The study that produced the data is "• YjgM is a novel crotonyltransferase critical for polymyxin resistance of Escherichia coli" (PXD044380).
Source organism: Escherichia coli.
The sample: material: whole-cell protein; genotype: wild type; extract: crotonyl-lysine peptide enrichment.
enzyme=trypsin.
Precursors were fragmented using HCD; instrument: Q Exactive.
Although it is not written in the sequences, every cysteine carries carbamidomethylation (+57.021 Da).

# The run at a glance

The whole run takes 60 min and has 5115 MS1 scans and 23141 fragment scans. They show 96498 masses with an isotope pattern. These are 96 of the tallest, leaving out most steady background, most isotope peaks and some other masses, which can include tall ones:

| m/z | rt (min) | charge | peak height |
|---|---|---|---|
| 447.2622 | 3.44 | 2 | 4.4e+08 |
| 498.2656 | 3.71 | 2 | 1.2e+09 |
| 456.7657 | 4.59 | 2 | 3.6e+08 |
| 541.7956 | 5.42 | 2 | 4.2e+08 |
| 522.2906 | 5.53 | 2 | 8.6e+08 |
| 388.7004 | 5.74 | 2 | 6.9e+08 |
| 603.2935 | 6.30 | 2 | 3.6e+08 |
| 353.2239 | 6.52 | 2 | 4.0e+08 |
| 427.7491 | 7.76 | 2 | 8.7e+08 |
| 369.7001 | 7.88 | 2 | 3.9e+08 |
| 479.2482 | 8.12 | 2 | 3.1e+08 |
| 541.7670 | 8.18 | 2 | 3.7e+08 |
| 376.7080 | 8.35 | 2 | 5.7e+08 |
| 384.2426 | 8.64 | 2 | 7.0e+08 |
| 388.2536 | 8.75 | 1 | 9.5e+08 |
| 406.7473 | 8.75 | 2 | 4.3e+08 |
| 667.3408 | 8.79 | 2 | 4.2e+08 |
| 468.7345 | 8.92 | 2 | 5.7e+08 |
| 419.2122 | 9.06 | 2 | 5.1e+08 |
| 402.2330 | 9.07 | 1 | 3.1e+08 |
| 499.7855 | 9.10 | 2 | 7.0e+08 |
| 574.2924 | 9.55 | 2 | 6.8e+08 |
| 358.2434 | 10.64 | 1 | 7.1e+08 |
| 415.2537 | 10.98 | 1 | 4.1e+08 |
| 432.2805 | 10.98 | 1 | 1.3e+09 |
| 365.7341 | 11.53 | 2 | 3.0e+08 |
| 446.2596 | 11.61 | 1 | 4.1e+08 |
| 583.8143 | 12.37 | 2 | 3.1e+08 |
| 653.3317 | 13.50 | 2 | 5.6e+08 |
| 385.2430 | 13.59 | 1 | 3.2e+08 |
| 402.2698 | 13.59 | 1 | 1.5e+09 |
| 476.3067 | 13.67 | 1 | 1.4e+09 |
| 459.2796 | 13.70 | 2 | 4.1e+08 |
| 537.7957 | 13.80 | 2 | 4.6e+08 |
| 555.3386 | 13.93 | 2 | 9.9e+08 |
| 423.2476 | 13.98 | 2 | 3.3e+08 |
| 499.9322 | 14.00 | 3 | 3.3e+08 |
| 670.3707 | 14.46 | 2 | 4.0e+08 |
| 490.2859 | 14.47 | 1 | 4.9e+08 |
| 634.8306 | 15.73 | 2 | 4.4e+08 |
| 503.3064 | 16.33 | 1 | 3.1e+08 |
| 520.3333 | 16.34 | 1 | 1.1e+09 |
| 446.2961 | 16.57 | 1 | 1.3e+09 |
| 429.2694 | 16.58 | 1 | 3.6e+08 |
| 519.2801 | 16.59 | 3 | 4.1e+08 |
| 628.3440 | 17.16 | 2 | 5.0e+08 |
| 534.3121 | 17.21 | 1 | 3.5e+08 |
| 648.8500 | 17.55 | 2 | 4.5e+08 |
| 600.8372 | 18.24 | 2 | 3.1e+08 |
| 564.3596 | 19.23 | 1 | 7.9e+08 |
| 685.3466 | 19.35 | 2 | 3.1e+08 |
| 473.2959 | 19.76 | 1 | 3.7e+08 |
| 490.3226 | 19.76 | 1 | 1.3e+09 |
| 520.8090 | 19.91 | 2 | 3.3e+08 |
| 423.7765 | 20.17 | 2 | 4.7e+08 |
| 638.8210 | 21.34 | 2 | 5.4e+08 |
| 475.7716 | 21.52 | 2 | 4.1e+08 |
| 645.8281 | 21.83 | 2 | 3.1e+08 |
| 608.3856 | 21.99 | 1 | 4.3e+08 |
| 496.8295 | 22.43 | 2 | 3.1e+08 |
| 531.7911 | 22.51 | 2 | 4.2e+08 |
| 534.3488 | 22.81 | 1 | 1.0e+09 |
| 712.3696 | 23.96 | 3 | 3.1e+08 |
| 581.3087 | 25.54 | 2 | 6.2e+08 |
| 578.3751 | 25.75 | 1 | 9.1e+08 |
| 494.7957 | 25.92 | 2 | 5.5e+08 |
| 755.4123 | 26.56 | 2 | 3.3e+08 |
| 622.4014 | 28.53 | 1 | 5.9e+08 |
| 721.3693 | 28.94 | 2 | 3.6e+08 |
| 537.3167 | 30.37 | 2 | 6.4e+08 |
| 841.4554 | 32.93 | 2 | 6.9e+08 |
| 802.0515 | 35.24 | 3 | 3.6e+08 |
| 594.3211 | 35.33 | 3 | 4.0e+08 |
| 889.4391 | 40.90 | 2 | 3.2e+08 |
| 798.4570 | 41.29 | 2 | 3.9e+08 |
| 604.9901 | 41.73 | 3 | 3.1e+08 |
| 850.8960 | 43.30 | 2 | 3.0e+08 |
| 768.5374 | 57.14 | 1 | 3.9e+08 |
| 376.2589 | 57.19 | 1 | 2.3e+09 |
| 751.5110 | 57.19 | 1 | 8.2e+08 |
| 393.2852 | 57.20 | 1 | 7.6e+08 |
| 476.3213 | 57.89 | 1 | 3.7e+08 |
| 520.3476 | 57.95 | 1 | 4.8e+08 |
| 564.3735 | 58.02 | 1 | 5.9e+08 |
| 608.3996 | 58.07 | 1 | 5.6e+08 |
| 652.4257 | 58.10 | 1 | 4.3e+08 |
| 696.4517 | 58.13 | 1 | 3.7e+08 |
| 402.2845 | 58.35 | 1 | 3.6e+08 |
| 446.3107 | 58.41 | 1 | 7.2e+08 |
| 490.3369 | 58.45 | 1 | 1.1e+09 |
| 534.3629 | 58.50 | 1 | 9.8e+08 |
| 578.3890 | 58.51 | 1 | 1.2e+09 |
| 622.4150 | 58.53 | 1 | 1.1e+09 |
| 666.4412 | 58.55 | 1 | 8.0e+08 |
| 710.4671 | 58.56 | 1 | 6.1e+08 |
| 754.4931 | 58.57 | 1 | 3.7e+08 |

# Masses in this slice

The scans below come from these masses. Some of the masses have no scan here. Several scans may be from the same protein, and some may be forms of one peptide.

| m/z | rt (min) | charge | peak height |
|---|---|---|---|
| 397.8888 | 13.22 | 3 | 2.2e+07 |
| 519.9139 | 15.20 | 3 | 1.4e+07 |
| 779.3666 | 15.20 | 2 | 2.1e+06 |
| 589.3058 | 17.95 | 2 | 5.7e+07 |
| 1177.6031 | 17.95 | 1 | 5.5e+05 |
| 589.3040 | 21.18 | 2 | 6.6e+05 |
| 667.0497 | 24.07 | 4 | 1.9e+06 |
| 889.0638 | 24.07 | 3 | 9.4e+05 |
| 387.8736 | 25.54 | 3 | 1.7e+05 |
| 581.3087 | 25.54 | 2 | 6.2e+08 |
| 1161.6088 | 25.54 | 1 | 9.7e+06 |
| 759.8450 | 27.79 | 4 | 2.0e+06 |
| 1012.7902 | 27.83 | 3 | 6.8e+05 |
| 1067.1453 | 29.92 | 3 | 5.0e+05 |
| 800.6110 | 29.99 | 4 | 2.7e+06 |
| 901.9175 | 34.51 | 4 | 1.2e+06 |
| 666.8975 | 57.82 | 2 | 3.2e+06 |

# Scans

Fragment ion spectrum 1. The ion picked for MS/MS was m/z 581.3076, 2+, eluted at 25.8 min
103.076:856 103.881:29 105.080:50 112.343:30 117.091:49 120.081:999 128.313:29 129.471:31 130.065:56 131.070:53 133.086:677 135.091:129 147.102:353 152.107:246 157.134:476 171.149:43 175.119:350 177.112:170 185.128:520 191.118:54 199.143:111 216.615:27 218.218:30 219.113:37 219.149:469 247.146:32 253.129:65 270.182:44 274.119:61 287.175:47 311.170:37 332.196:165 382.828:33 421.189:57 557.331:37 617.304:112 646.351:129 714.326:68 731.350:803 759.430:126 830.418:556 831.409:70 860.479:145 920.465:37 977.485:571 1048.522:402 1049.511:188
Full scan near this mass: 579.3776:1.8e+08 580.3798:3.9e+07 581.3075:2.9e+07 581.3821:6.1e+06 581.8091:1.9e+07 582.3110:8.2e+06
Peptide call: IAFVNK(+68.03)MDR (0.99)
Fragment matches: {"y1": 175.119, "y3": 421.189, "y4": 617.304, "y5": 731.350, "y6": 830.418, "y7": 977.485, "y8": 1048.522, "b2": 185.128, "b3": 332.196, "y5-17": 714.326, "a2": 157.134, "AF-28 internal": 191.118, "AF internal": 219.113, "FV-28 internal": 219.149, "FV internal": 247.146, "NK(+68.03) internal": 311.170, "imm. F": 120.081}

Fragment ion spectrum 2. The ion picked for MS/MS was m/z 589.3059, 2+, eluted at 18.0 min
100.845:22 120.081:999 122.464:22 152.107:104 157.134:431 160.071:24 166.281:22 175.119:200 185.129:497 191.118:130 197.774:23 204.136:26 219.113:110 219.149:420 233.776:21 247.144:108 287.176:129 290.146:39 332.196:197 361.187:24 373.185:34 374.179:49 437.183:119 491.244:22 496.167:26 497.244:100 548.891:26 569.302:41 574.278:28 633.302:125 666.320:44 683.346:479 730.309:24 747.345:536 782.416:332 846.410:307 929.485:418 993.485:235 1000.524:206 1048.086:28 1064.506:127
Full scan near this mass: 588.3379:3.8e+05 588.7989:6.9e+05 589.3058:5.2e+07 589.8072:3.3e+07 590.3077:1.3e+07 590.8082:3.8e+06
Relative to scan 1, the neutral mass is about 16.00 Da heavier. Recurring here: scan 1's b2, b3 and y1. Moved by the same mass: scan 1's y3 to 437.183, y4 to 633.302, y5 to 747.345, y6 to 846.410, y7 to 993.485.
Peptide call: IAFVNK(+68.03)M(+15.99)DR (0.99)
Fragment matches: {"y1": 175.119, "y2": 290.146, "y3": 437.183, "y4": 633.302, "y5": 747.345, "y5^2+": 374.179, "y6": 846.410, "y7": 993.485, "y7^2+": 497.244, "b2": 185.129, "b3": 332.196, "y3-64": 373.185, "y4-64": 569.302, "y5-64": 683.346, "y6-64": 782.416, "y7-64": 929.485, "y8-64": 1000.524, "a2": 157.134, "AF-28 internal": 191.118, "AF internal": 219.113, "FV-28 internal": 219.149, "FV internal": 247.144, "FVN internal": 361.187, "imm. F": 120.081}

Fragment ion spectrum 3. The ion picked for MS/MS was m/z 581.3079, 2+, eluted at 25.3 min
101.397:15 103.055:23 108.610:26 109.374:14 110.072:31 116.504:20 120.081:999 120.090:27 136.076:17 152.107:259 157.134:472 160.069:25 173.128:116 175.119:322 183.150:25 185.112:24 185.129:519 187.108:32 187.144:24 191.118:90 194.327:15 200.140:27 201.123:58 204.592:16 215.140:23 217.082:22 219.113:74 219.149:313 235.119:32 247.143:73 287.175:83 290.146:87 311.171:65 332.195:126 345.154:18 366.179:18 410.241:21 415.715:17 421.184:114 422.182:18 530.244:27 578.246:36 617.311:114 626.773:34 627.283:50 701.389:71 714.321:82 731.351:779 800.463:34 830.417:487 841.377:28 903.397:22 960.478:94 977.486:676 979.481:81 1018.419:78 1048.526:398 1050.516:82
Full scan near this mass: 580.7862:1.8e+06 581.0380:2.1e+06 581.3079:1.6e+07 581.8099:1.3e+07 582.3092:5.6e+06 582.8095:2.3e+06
The same precursor as scan 1. Recurring here: that scan's b3, y1, y3, y4, y5, y6, y7 and y8.
Peptide call: IAFVNK(+68.03)MDR (0.99)
Fragment matches: {"y1": 175.119, "y2": 290.146, "y3": 421.184, "y4": 617.311, "y5": 731.351, "y5^2+": 366.179, "y6": 830.417, "y6^2+": 415.715, "y7": 977.486, "y8": 1048.526, "b2": 185.129, "b3": 332.195, "y5-17": 714.321, "a2": 157.134, "AF-28 internal": 191.118, "AF internal": 219.113, "FV-28 internal": 219.149, "FV internal": 247.143, "NK(+68.03) internal": 311.171, "VNK(+68.03) internal": 410.241, "imm. F": 120.081}

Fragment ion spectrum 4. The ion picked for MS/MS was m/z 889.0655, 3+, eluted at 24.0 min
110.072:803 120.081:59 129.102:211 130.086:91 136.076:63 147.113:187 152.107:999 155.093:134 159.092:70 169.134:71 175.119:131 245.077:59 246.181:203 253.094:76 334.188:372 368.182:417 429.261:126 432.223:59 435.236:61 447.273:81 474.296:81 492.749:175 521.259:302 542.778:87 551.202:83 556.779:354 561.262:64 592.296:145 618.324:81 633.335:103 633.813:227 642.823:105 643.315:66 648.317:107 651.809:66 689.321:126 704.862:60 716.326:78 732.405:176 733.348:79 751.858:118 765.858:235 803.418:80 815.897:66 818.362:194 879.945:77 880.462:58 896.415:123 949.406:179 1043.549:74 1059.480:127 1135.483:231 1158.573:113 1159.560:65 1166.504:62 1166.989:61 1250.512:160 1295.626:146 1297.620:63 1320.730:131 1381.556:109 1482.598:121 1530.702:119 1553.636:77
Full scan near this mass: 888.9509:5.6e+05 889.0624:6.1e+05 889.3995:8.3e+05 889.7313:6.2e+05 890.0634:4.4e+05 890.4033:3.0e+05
Peptide call: HK(+68.03)IGEVHDGAATMDWMEQEQER (0.90)
Fragment matches: {"y1": 175.119, "y3": 432.223, "y4": 561.262, "y5": 689.321, "y6": 818.362, "y7": 949.406, "y8": 1135.483, "y9": 1250.512, "y10": 1381.556, "y11": 1482.598, "y12": 1553.636, "y20^2+": 1166.504, "b2": 334.188, "b3": 447.273, "b5": 633.335, "b6": 732.405, "b7^2+": 435.236, "b8^2+": 492.749, "b9^2+": 521.259, "b10^2+": 556.779, "b11^2+": 592.296, "b12^2+": 642.823, "b14": 1530.702, "b14^2+": 765.858, "b3-18": 429.261, "b12-18^2+": 633.813, "HD internal": 253.094, "imm. H": 110.072, "imm. W": 159.092}

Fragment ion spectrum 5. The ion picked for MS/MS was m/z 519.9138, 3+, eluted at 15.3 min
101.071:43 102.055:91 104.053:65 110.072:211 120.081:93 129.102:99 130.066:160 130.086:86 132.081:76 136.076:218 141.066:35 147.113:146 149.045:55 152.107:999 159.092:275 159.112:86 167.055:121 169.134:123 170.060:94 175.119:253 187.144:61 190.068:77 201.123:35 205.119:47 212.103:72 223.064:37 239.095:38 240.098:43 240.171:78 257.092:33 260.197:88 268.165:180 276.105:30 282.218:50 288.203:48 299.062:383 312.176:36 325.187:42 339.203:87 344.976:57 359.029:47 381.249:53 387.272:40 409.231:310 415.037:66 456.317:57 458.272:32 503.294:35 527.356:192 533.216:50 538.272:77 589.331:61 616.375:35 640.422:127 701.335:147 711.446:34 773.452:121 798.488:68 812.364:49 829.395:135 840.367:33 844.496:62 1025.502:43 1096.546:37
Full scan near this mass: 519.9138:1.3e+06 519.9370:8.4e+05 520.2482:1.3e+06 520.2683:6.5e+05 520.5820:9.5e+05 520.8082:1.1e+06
Peptide call: WSGMAK(+68.03)QYEPHR (0.90)
Fragment matches: {"y1": 175.119, "y2": 312.176, "y3": 409.231, "y3^2+": 205.119, "y4": 538.272, "y5": 701.335, "y6": 829.395, "y7": 1025.502, "y8": 1096.546, "b5": 533.216, "y6-17": 812.364, "b7-17": 840.367, "imm. Q": 101.071, "imm. E": 102.055, "imm. M": 104.053, "imm. H": 110.072, "imm. Y": 136.076, "imm. W": 159.092}

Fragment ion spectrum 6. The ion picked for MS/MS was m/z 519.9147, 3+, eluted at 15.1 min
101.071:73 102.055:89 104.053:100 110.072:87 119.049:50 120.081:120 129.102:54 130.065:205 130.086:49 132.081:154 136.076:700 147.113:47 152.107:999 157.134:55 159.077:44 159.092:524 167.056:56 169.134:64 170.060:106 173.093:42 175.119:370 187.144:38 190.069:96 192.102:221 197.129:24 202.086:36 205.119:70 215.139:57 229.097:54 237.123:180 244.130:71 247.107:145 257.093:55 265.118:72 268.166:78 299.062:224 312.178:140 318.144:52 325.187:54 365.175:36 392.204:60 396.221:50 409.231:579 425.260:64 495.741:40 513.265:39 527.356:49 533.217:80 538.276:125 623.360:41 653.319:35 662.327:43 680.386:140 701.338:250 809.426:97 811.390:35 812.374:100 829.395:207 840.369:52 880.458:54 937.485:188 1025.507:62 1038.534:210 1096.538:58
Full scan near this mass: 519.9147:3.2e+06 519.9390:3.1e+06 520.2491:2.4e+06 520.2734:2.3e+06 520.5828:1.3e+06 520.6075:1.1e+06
The same precursor as scan 5 and at about the same time. Recurring here: scan 5's y1, y2, y3, y3^2+, y4, y5, y6 and y7.
Peptide call: WSGMAK(+68.03)QYEPHR (0.90)
Fragment matches: {"y1": 175.119, "y2": 312.178, "y3": 409.231, "y3^2+": 205.119, "y4": 538.276, "y5": 701.338, "y6": 829.395, "y7": 1025.507, "y7^2+": 513.265, "b5": 533.217, "b6^2+": 365.175, "y3-17": 392.204, "y6-18": 811.390, "y6-17": 812.374, "b7-17": 840.369, "AK(+68.03) internal": 268.166, "K(+68.03)Q internal": 325.187, "imm. Q": 101.071, "imm. E": 102.055, "imm. M": 104.053, "imm. H": 110.072, "imm. Y": 136.076, "imm. W": 159.092}

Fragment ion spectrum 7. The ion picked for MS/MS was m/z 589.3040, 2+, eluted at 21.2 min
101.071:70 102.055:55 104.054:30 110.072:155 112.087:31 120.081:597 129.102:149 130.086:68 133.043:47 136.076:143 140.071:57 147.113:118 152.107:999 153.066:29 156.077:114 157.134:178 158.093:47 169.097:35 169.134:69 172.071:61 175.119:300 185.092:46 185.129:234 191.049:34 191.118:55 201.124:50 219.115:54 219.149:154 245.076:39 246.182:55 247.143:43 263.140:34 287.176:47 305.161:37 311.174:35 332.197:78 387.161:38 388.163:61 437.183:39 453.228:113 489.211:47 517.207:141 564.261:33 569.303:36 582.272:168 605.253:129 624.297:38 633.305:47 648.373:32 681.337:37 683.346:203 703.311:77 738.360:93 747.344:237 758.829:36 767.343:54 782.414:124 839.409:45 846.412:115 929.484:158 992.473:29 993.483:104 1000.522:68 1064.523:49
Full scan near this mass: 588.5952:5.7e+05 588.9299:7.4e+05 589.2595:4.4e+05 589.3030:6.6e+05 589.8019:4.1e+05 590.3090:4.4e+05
The same precursor as scan 2, but 3 min later. Shared peaks include scan 2's b2, b3, y1, y3, y4, y5, y6 and y7.
Peptide call: IAFVNK(+68.03)M(+15.99)DR (0.99)
Fragment matches: {"y1": 175.119, "y3": 437.183, "y4": 633.305, "y5": 747.344, "y6": 846.412, "y7": 993.483, "y8": 1064.523, "b2": 185.129, "b3": 332.197, "y1-17": 158.093, "y4-64": 569.303, "y5-64": 683.346, "y6-64": 782.414, "y7-64": 929.484, "y8-64": 1000.522, "a2": 157.134, "imm. M": 104.054, "imm. R-17": 112.087, "imm. F": 120.081}

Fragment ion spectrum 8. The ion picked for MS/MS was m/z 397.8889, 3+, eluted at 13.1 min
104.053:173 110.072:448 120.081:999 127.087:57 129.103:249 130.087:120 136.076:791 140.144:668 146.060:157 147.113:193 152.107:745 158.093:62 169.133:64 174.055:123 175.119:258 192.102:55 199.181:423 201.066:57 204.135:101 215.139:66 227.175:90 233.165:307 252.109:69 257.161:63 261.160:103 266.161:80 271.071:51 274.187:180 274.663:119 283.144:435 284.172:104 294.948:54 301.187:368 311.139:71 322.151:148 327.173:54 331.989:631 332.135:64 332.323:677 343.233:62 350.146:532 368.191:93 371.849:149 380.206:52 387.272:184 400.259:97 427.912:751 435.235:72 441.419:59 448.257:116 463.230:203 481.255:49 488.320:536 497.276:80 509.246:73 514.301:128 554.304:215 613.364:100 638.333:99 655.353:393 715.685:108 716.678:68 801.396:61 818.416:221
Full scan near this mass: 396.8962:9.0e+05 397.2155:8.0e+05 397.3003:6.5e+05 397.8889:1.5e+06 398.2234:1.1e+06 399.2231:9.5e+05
Peptide call: ILFYTGVNHK (0.99)
Fragment matches: {"y1": 147.113, "y2": 284.172, "y5": 554.304, "y6": 655.353, "y7": 818.416, "b2": 227.175, "y1-18": 129.103, "y1-17": 130.087, "y2-18": 266.161, "y3-18": 380.206, "y7-17": 801.396, "a2": 199.181, "imm. H": 110.072, "imm. F": 120.081, "imm. Y": 136.076}

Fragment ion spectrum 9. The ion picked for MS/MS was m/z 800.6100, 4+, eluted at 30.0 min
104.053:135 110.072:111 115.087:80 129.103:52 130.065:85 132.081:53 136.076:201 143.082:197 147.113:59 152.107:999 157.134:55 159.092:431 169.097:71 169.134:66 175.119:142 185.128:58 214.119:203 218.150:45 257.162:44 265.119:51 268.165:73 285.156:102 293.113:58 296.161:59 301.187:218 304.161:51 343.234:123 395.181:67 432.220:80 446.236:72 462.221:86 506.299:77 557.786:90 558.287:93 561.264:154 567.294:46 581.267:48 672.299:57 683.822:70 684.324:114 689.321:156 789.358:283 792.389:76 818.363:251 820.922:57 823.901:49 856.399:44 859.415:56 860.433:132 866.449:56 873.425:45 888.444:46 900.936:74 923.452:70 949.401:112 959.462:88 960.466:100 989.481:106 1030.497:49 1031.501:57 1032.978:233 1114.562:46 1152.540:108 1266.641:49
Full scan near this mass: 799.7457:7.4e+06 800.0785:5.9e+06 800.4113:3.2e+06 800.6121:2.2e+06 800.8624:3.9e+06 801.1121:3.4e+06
Against scan 4, the neutral mass is about 534.24 Da heavier. The peaks in common include that scan's y1, y3, y4, y5, y6 and y7. Moved by the same mass, divided by the ion's charge: that scan's b6 to 1266.641 (b11 here), b10^2+ to 823.901 (b15^2+ here), b11^2+ to 859.415 (b16^2+ here), b14^2+ to 1032.978 (b19^2+ here).
Peptide call: YTGVNHK(+68.03)IGEVHDGAATMDWMEQEQER (0.90)
Fragment matches: {"y1": 175.119, "y2": 304.161, "y3": 432.220, "y4": 561.264, "y5": 689.321, "y6": 818.363, "y7": 949.401, "b2": 265.119, "b6": 672.299, "b11": 1266.641, "b15^2+": 823.901, "b16^2+": 859.415, "b19^2+": 1032.978, "b17-18^2+": 900.936, "imm. M": 104.053, "imm. H": 110.072, "imm. Y": 136.076, "imm. W": 159.092}

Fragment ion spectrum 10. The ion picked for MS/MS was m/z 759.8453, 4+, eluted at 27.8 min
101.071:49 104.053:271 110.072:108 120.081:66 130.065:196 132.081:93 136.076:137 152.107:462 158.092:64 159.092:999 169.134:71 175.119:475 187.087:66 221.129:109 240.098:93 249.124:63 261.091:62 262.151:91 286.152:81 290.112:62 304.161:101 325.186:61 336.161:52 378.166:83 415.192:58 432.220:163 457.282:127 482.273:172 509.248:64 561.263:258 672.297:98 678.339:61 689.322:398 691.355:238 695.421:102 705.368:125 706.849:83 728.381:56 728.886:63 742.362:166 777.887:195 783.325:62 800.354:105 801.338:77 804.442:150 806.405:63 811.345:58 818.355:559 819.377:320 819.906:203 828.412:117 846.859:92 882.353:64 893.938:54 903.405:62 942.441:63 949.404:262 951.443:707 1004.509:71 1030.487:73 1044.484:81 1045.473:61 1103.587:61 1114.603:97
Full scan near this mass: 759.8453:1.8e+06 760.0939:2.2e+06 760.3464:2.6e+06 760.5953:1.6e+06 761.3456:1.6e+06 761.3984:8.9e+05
Against scan 9, this peptide measures about 163.06 Da lighter. Shared peaks include that scan's y1, y2, y3, y4, y5 and y7. Moved by the same mass, divided by the ion's charge: that scan's b6 to 509.248 (b5 here), b11 to 1103.587 (b10 here), b15^2+ to 742.362 (b14^2+ here), b16^2+ to 777.887 (b15^2+ here), b19^2+ to 951.443 (b18^2+ here).
Peptide call: TGVNHK(+68.03)IGEVHDGAATMDWMEQEQER (0.90)
Fragment matches: {"y1": 175.119, "y2": 304.161, "y3": 432.220, "y4": 561.263, "y5": 689.322, "y7": 949.404, "b5": 509.248, "b6": 705.368, "b9": 1004.509, "b10": 1103.587, "b12^2+": 678.339, "b13^2+": 706.849, "b14^2+": 742.362, "b15^2+": 777.887, "b16^2+": 828.412, "b17^2+": 893.938, "b18^2+": 951.443, "b19^2+": 1044.484, "y1-17": 158.092, "y2-18": 286.152, "y3-17": 415.192, "y5-17": 672.297, "y5-18^2+": 336.161, "y6-18": 800.354, "y6-17": 801.338, "b18-18^2+": 942.441, "ME internal": 261.091, "imm. Q": 101.071, "imm. M": 104.053, "imm. H": 110.072, "imm. W": 159.092}

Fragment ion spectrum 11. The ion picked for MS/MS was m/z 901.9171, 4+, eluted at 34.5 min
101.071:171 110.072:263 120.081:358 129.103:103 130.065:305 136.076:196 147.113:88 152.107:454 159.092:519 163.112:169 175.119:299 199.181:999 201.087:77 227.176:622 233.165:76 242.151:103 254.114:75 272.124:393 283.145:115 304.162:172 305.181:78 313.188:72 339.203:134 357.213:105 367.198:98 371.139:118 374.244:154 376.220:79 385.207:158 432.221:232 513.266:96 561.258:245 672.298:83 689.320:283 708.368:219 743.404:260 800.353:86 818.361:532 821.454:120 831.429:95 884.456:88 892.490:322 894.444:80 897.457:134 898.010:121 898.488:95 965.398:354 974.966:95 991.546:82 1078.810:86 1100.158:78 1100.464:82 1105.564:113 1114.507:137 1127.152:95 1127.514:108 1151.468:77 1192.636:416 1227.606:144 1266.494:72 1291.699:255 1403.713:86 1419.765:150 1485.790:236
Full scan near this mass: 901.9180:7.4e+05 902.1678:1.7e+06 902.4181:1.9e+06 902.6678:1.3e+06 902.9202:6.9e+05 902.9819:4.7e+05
Against scan 9, this peptide measures about 405.23 Da heavier. The peaks in common include that scan's y1, y2, y3, y4, y5 and y6.
Peptide call: ILFYTGVNHK(+68.03)IGEVHDGAATM(+15.99)DWM(+15.99)EQEQER (0.90)
Fragment matches: {"y1": 175.119, "y2": 304.162, "y3": 432.221, "y4": 561.258, "y5": 689.320, "y6": 818.361, "y7": 965.398, "y8": 1151.468, "y9": 1266.494, "b2": 227.176, "b3": 374.244, "b22^2+": 1227.606, "y5-17": 672.298, "y6-18": 800.353, "a2": 199.181, "imm. Q": 101.071, "imm. H": 110.072, "imm. F": 120.081, "imm. Y": 136.076, "imm. W": 159.092}
Apparently also in the isolation window: EAAIQVSNVAIFNAATGK, charge 2, m/z 902.49; its peaks: y1 147.113, b2 201.087, b3 272.124, y3 305.181, y4 376.220, b4 385.207, b5 513.266, y7 708.368, y8 821.454, y9 892.490, y12 1192.636, y13 1291.699, y14 1419.765

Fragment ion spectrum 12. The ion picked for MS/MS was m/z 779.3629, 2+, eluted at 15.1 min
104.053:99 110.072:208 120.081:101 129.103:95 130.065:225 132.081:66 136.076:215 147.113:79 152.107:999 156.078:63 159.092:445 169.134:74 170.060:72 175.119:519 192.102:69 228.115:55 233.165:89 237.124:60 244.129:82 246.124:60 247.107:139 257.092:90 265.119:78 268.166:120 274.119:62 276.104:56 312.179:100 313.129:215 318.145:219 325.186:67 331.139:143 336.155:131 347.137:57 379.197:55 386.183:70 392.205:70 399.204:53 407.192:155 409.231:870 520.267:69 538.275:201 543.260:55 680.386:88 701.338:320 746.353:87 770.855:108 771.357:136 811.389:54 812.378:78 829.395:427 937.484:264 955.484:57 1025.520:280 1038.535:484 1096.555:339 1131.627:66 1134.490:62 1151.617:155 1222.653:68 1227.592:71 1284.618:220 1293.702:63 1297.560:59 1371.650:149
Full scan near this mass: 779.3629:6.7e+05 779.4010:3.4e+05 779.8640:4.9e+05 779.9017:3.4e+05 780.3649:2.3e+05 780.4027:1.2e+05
Same neutral mass as scan 5, at another charge and at about the same time. Shared peaks include that scan's y1, y2, y3, y4, y5, y6, y7 and y8.
Peptide call: WSGMAK(+68.03)QYEPHR (0.90)
Fragment matches: {"y1": 175.119, "y2": 312.179, "y3": 409.231, "y4": 538.275, "y5": 701.338, "y6": 829.395, "y7": 1025.520, "y8": 1096.555, "y9": 1227.592, "y10": 1284.618, "y11": 1371.650, "b2": 274.119, "b3": 331.139, "y3-17": 392.205, "y4-18": 520.267, "y6-18": 811.389, "b3-18": 313.129, "a2": 246.124, "prec-17^2+": 770.855, "AK(+68.03) internal": 268.166, "SGM internal": 276.104, "K(+68.03)Q internal": 325.186, "SGMA internal": 347.137, "MAK(+68.03) internal": 399.204, "imm. M": 104.053, "imm. H": 110.072, "imm. Y": 136.076, "imm. W": 159.092, "prec-17^2+ iso1": 771.357}

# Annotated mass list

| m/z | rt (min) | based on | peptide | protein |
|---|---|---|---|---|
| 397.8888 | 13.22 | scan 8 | ILFYTGVNHK | fusA |
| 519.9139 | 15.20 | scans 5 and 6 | WSGMAK(+68.03)QYEPHR | fusA |
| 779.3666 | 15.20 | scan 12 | WSGMAK(+68.03)QYEPHR | fusA |
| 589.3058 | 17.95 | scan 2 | IAFVNK(+68.03)M(+15.99)DR | fusA |
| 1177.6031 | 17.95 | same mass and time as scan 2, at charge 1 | IAFVNK(+68.03)M(+15.99)DR | fusA |
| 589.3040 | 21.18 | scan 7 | IAFVNK(+68.03)M(+15.99)DR | fusA |
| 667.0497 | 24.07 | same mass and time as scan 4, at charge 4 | HK(+68.03)IGEVHDGAATMDWMEQEQER | fusA |
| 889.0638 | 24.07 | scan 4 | HK(+68.03)IGEVHDGAATMDWMEQEQER | fusA |
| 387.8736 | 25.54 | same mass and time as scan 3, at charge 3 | IAFVNK(+68.03)MDR | fusA |
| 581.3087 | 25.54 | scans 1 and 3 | IAFVNK(+68.03)MDR | fusA |
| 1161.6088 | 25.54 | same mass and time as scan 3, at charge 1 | IAFVNK(+68.03)MDR | fusA |
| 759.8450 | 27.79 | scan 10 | TGVNHK(+68.03)IGEVHDGAATMDWMEQEQER | fusA |
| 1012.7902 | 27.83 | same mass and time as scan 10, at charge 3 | TGVNHK(+68.03)IGEVHDGAATMDWMEQEQER | fusA |
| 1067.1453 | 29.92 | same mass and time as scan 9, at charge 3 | YTGVNHK(+68.03)IGEVHDGAATMDWMEQEQER | fusA |
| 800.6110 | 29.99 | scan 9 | YTGVNHK(+68.03)IGEVHDGAATMDWMEQEQER | fusA |
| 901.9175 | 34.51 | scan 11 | ILFYTGVNHK(+68.03)IGEVHDGAATM(+15.99)DWM(+15.99)EQEQER | fusA |
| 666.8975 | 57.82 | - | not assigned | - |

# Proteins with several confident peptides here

- Scans 1, 2, 3, 4, 5, 6, 7, 8, 9, 10, 11 and 12: 7 peptides of Elongation factor G (fusA, P0A6N0). These scans cover residues 30-59, 72-83 and 138-146 of its 704 residues.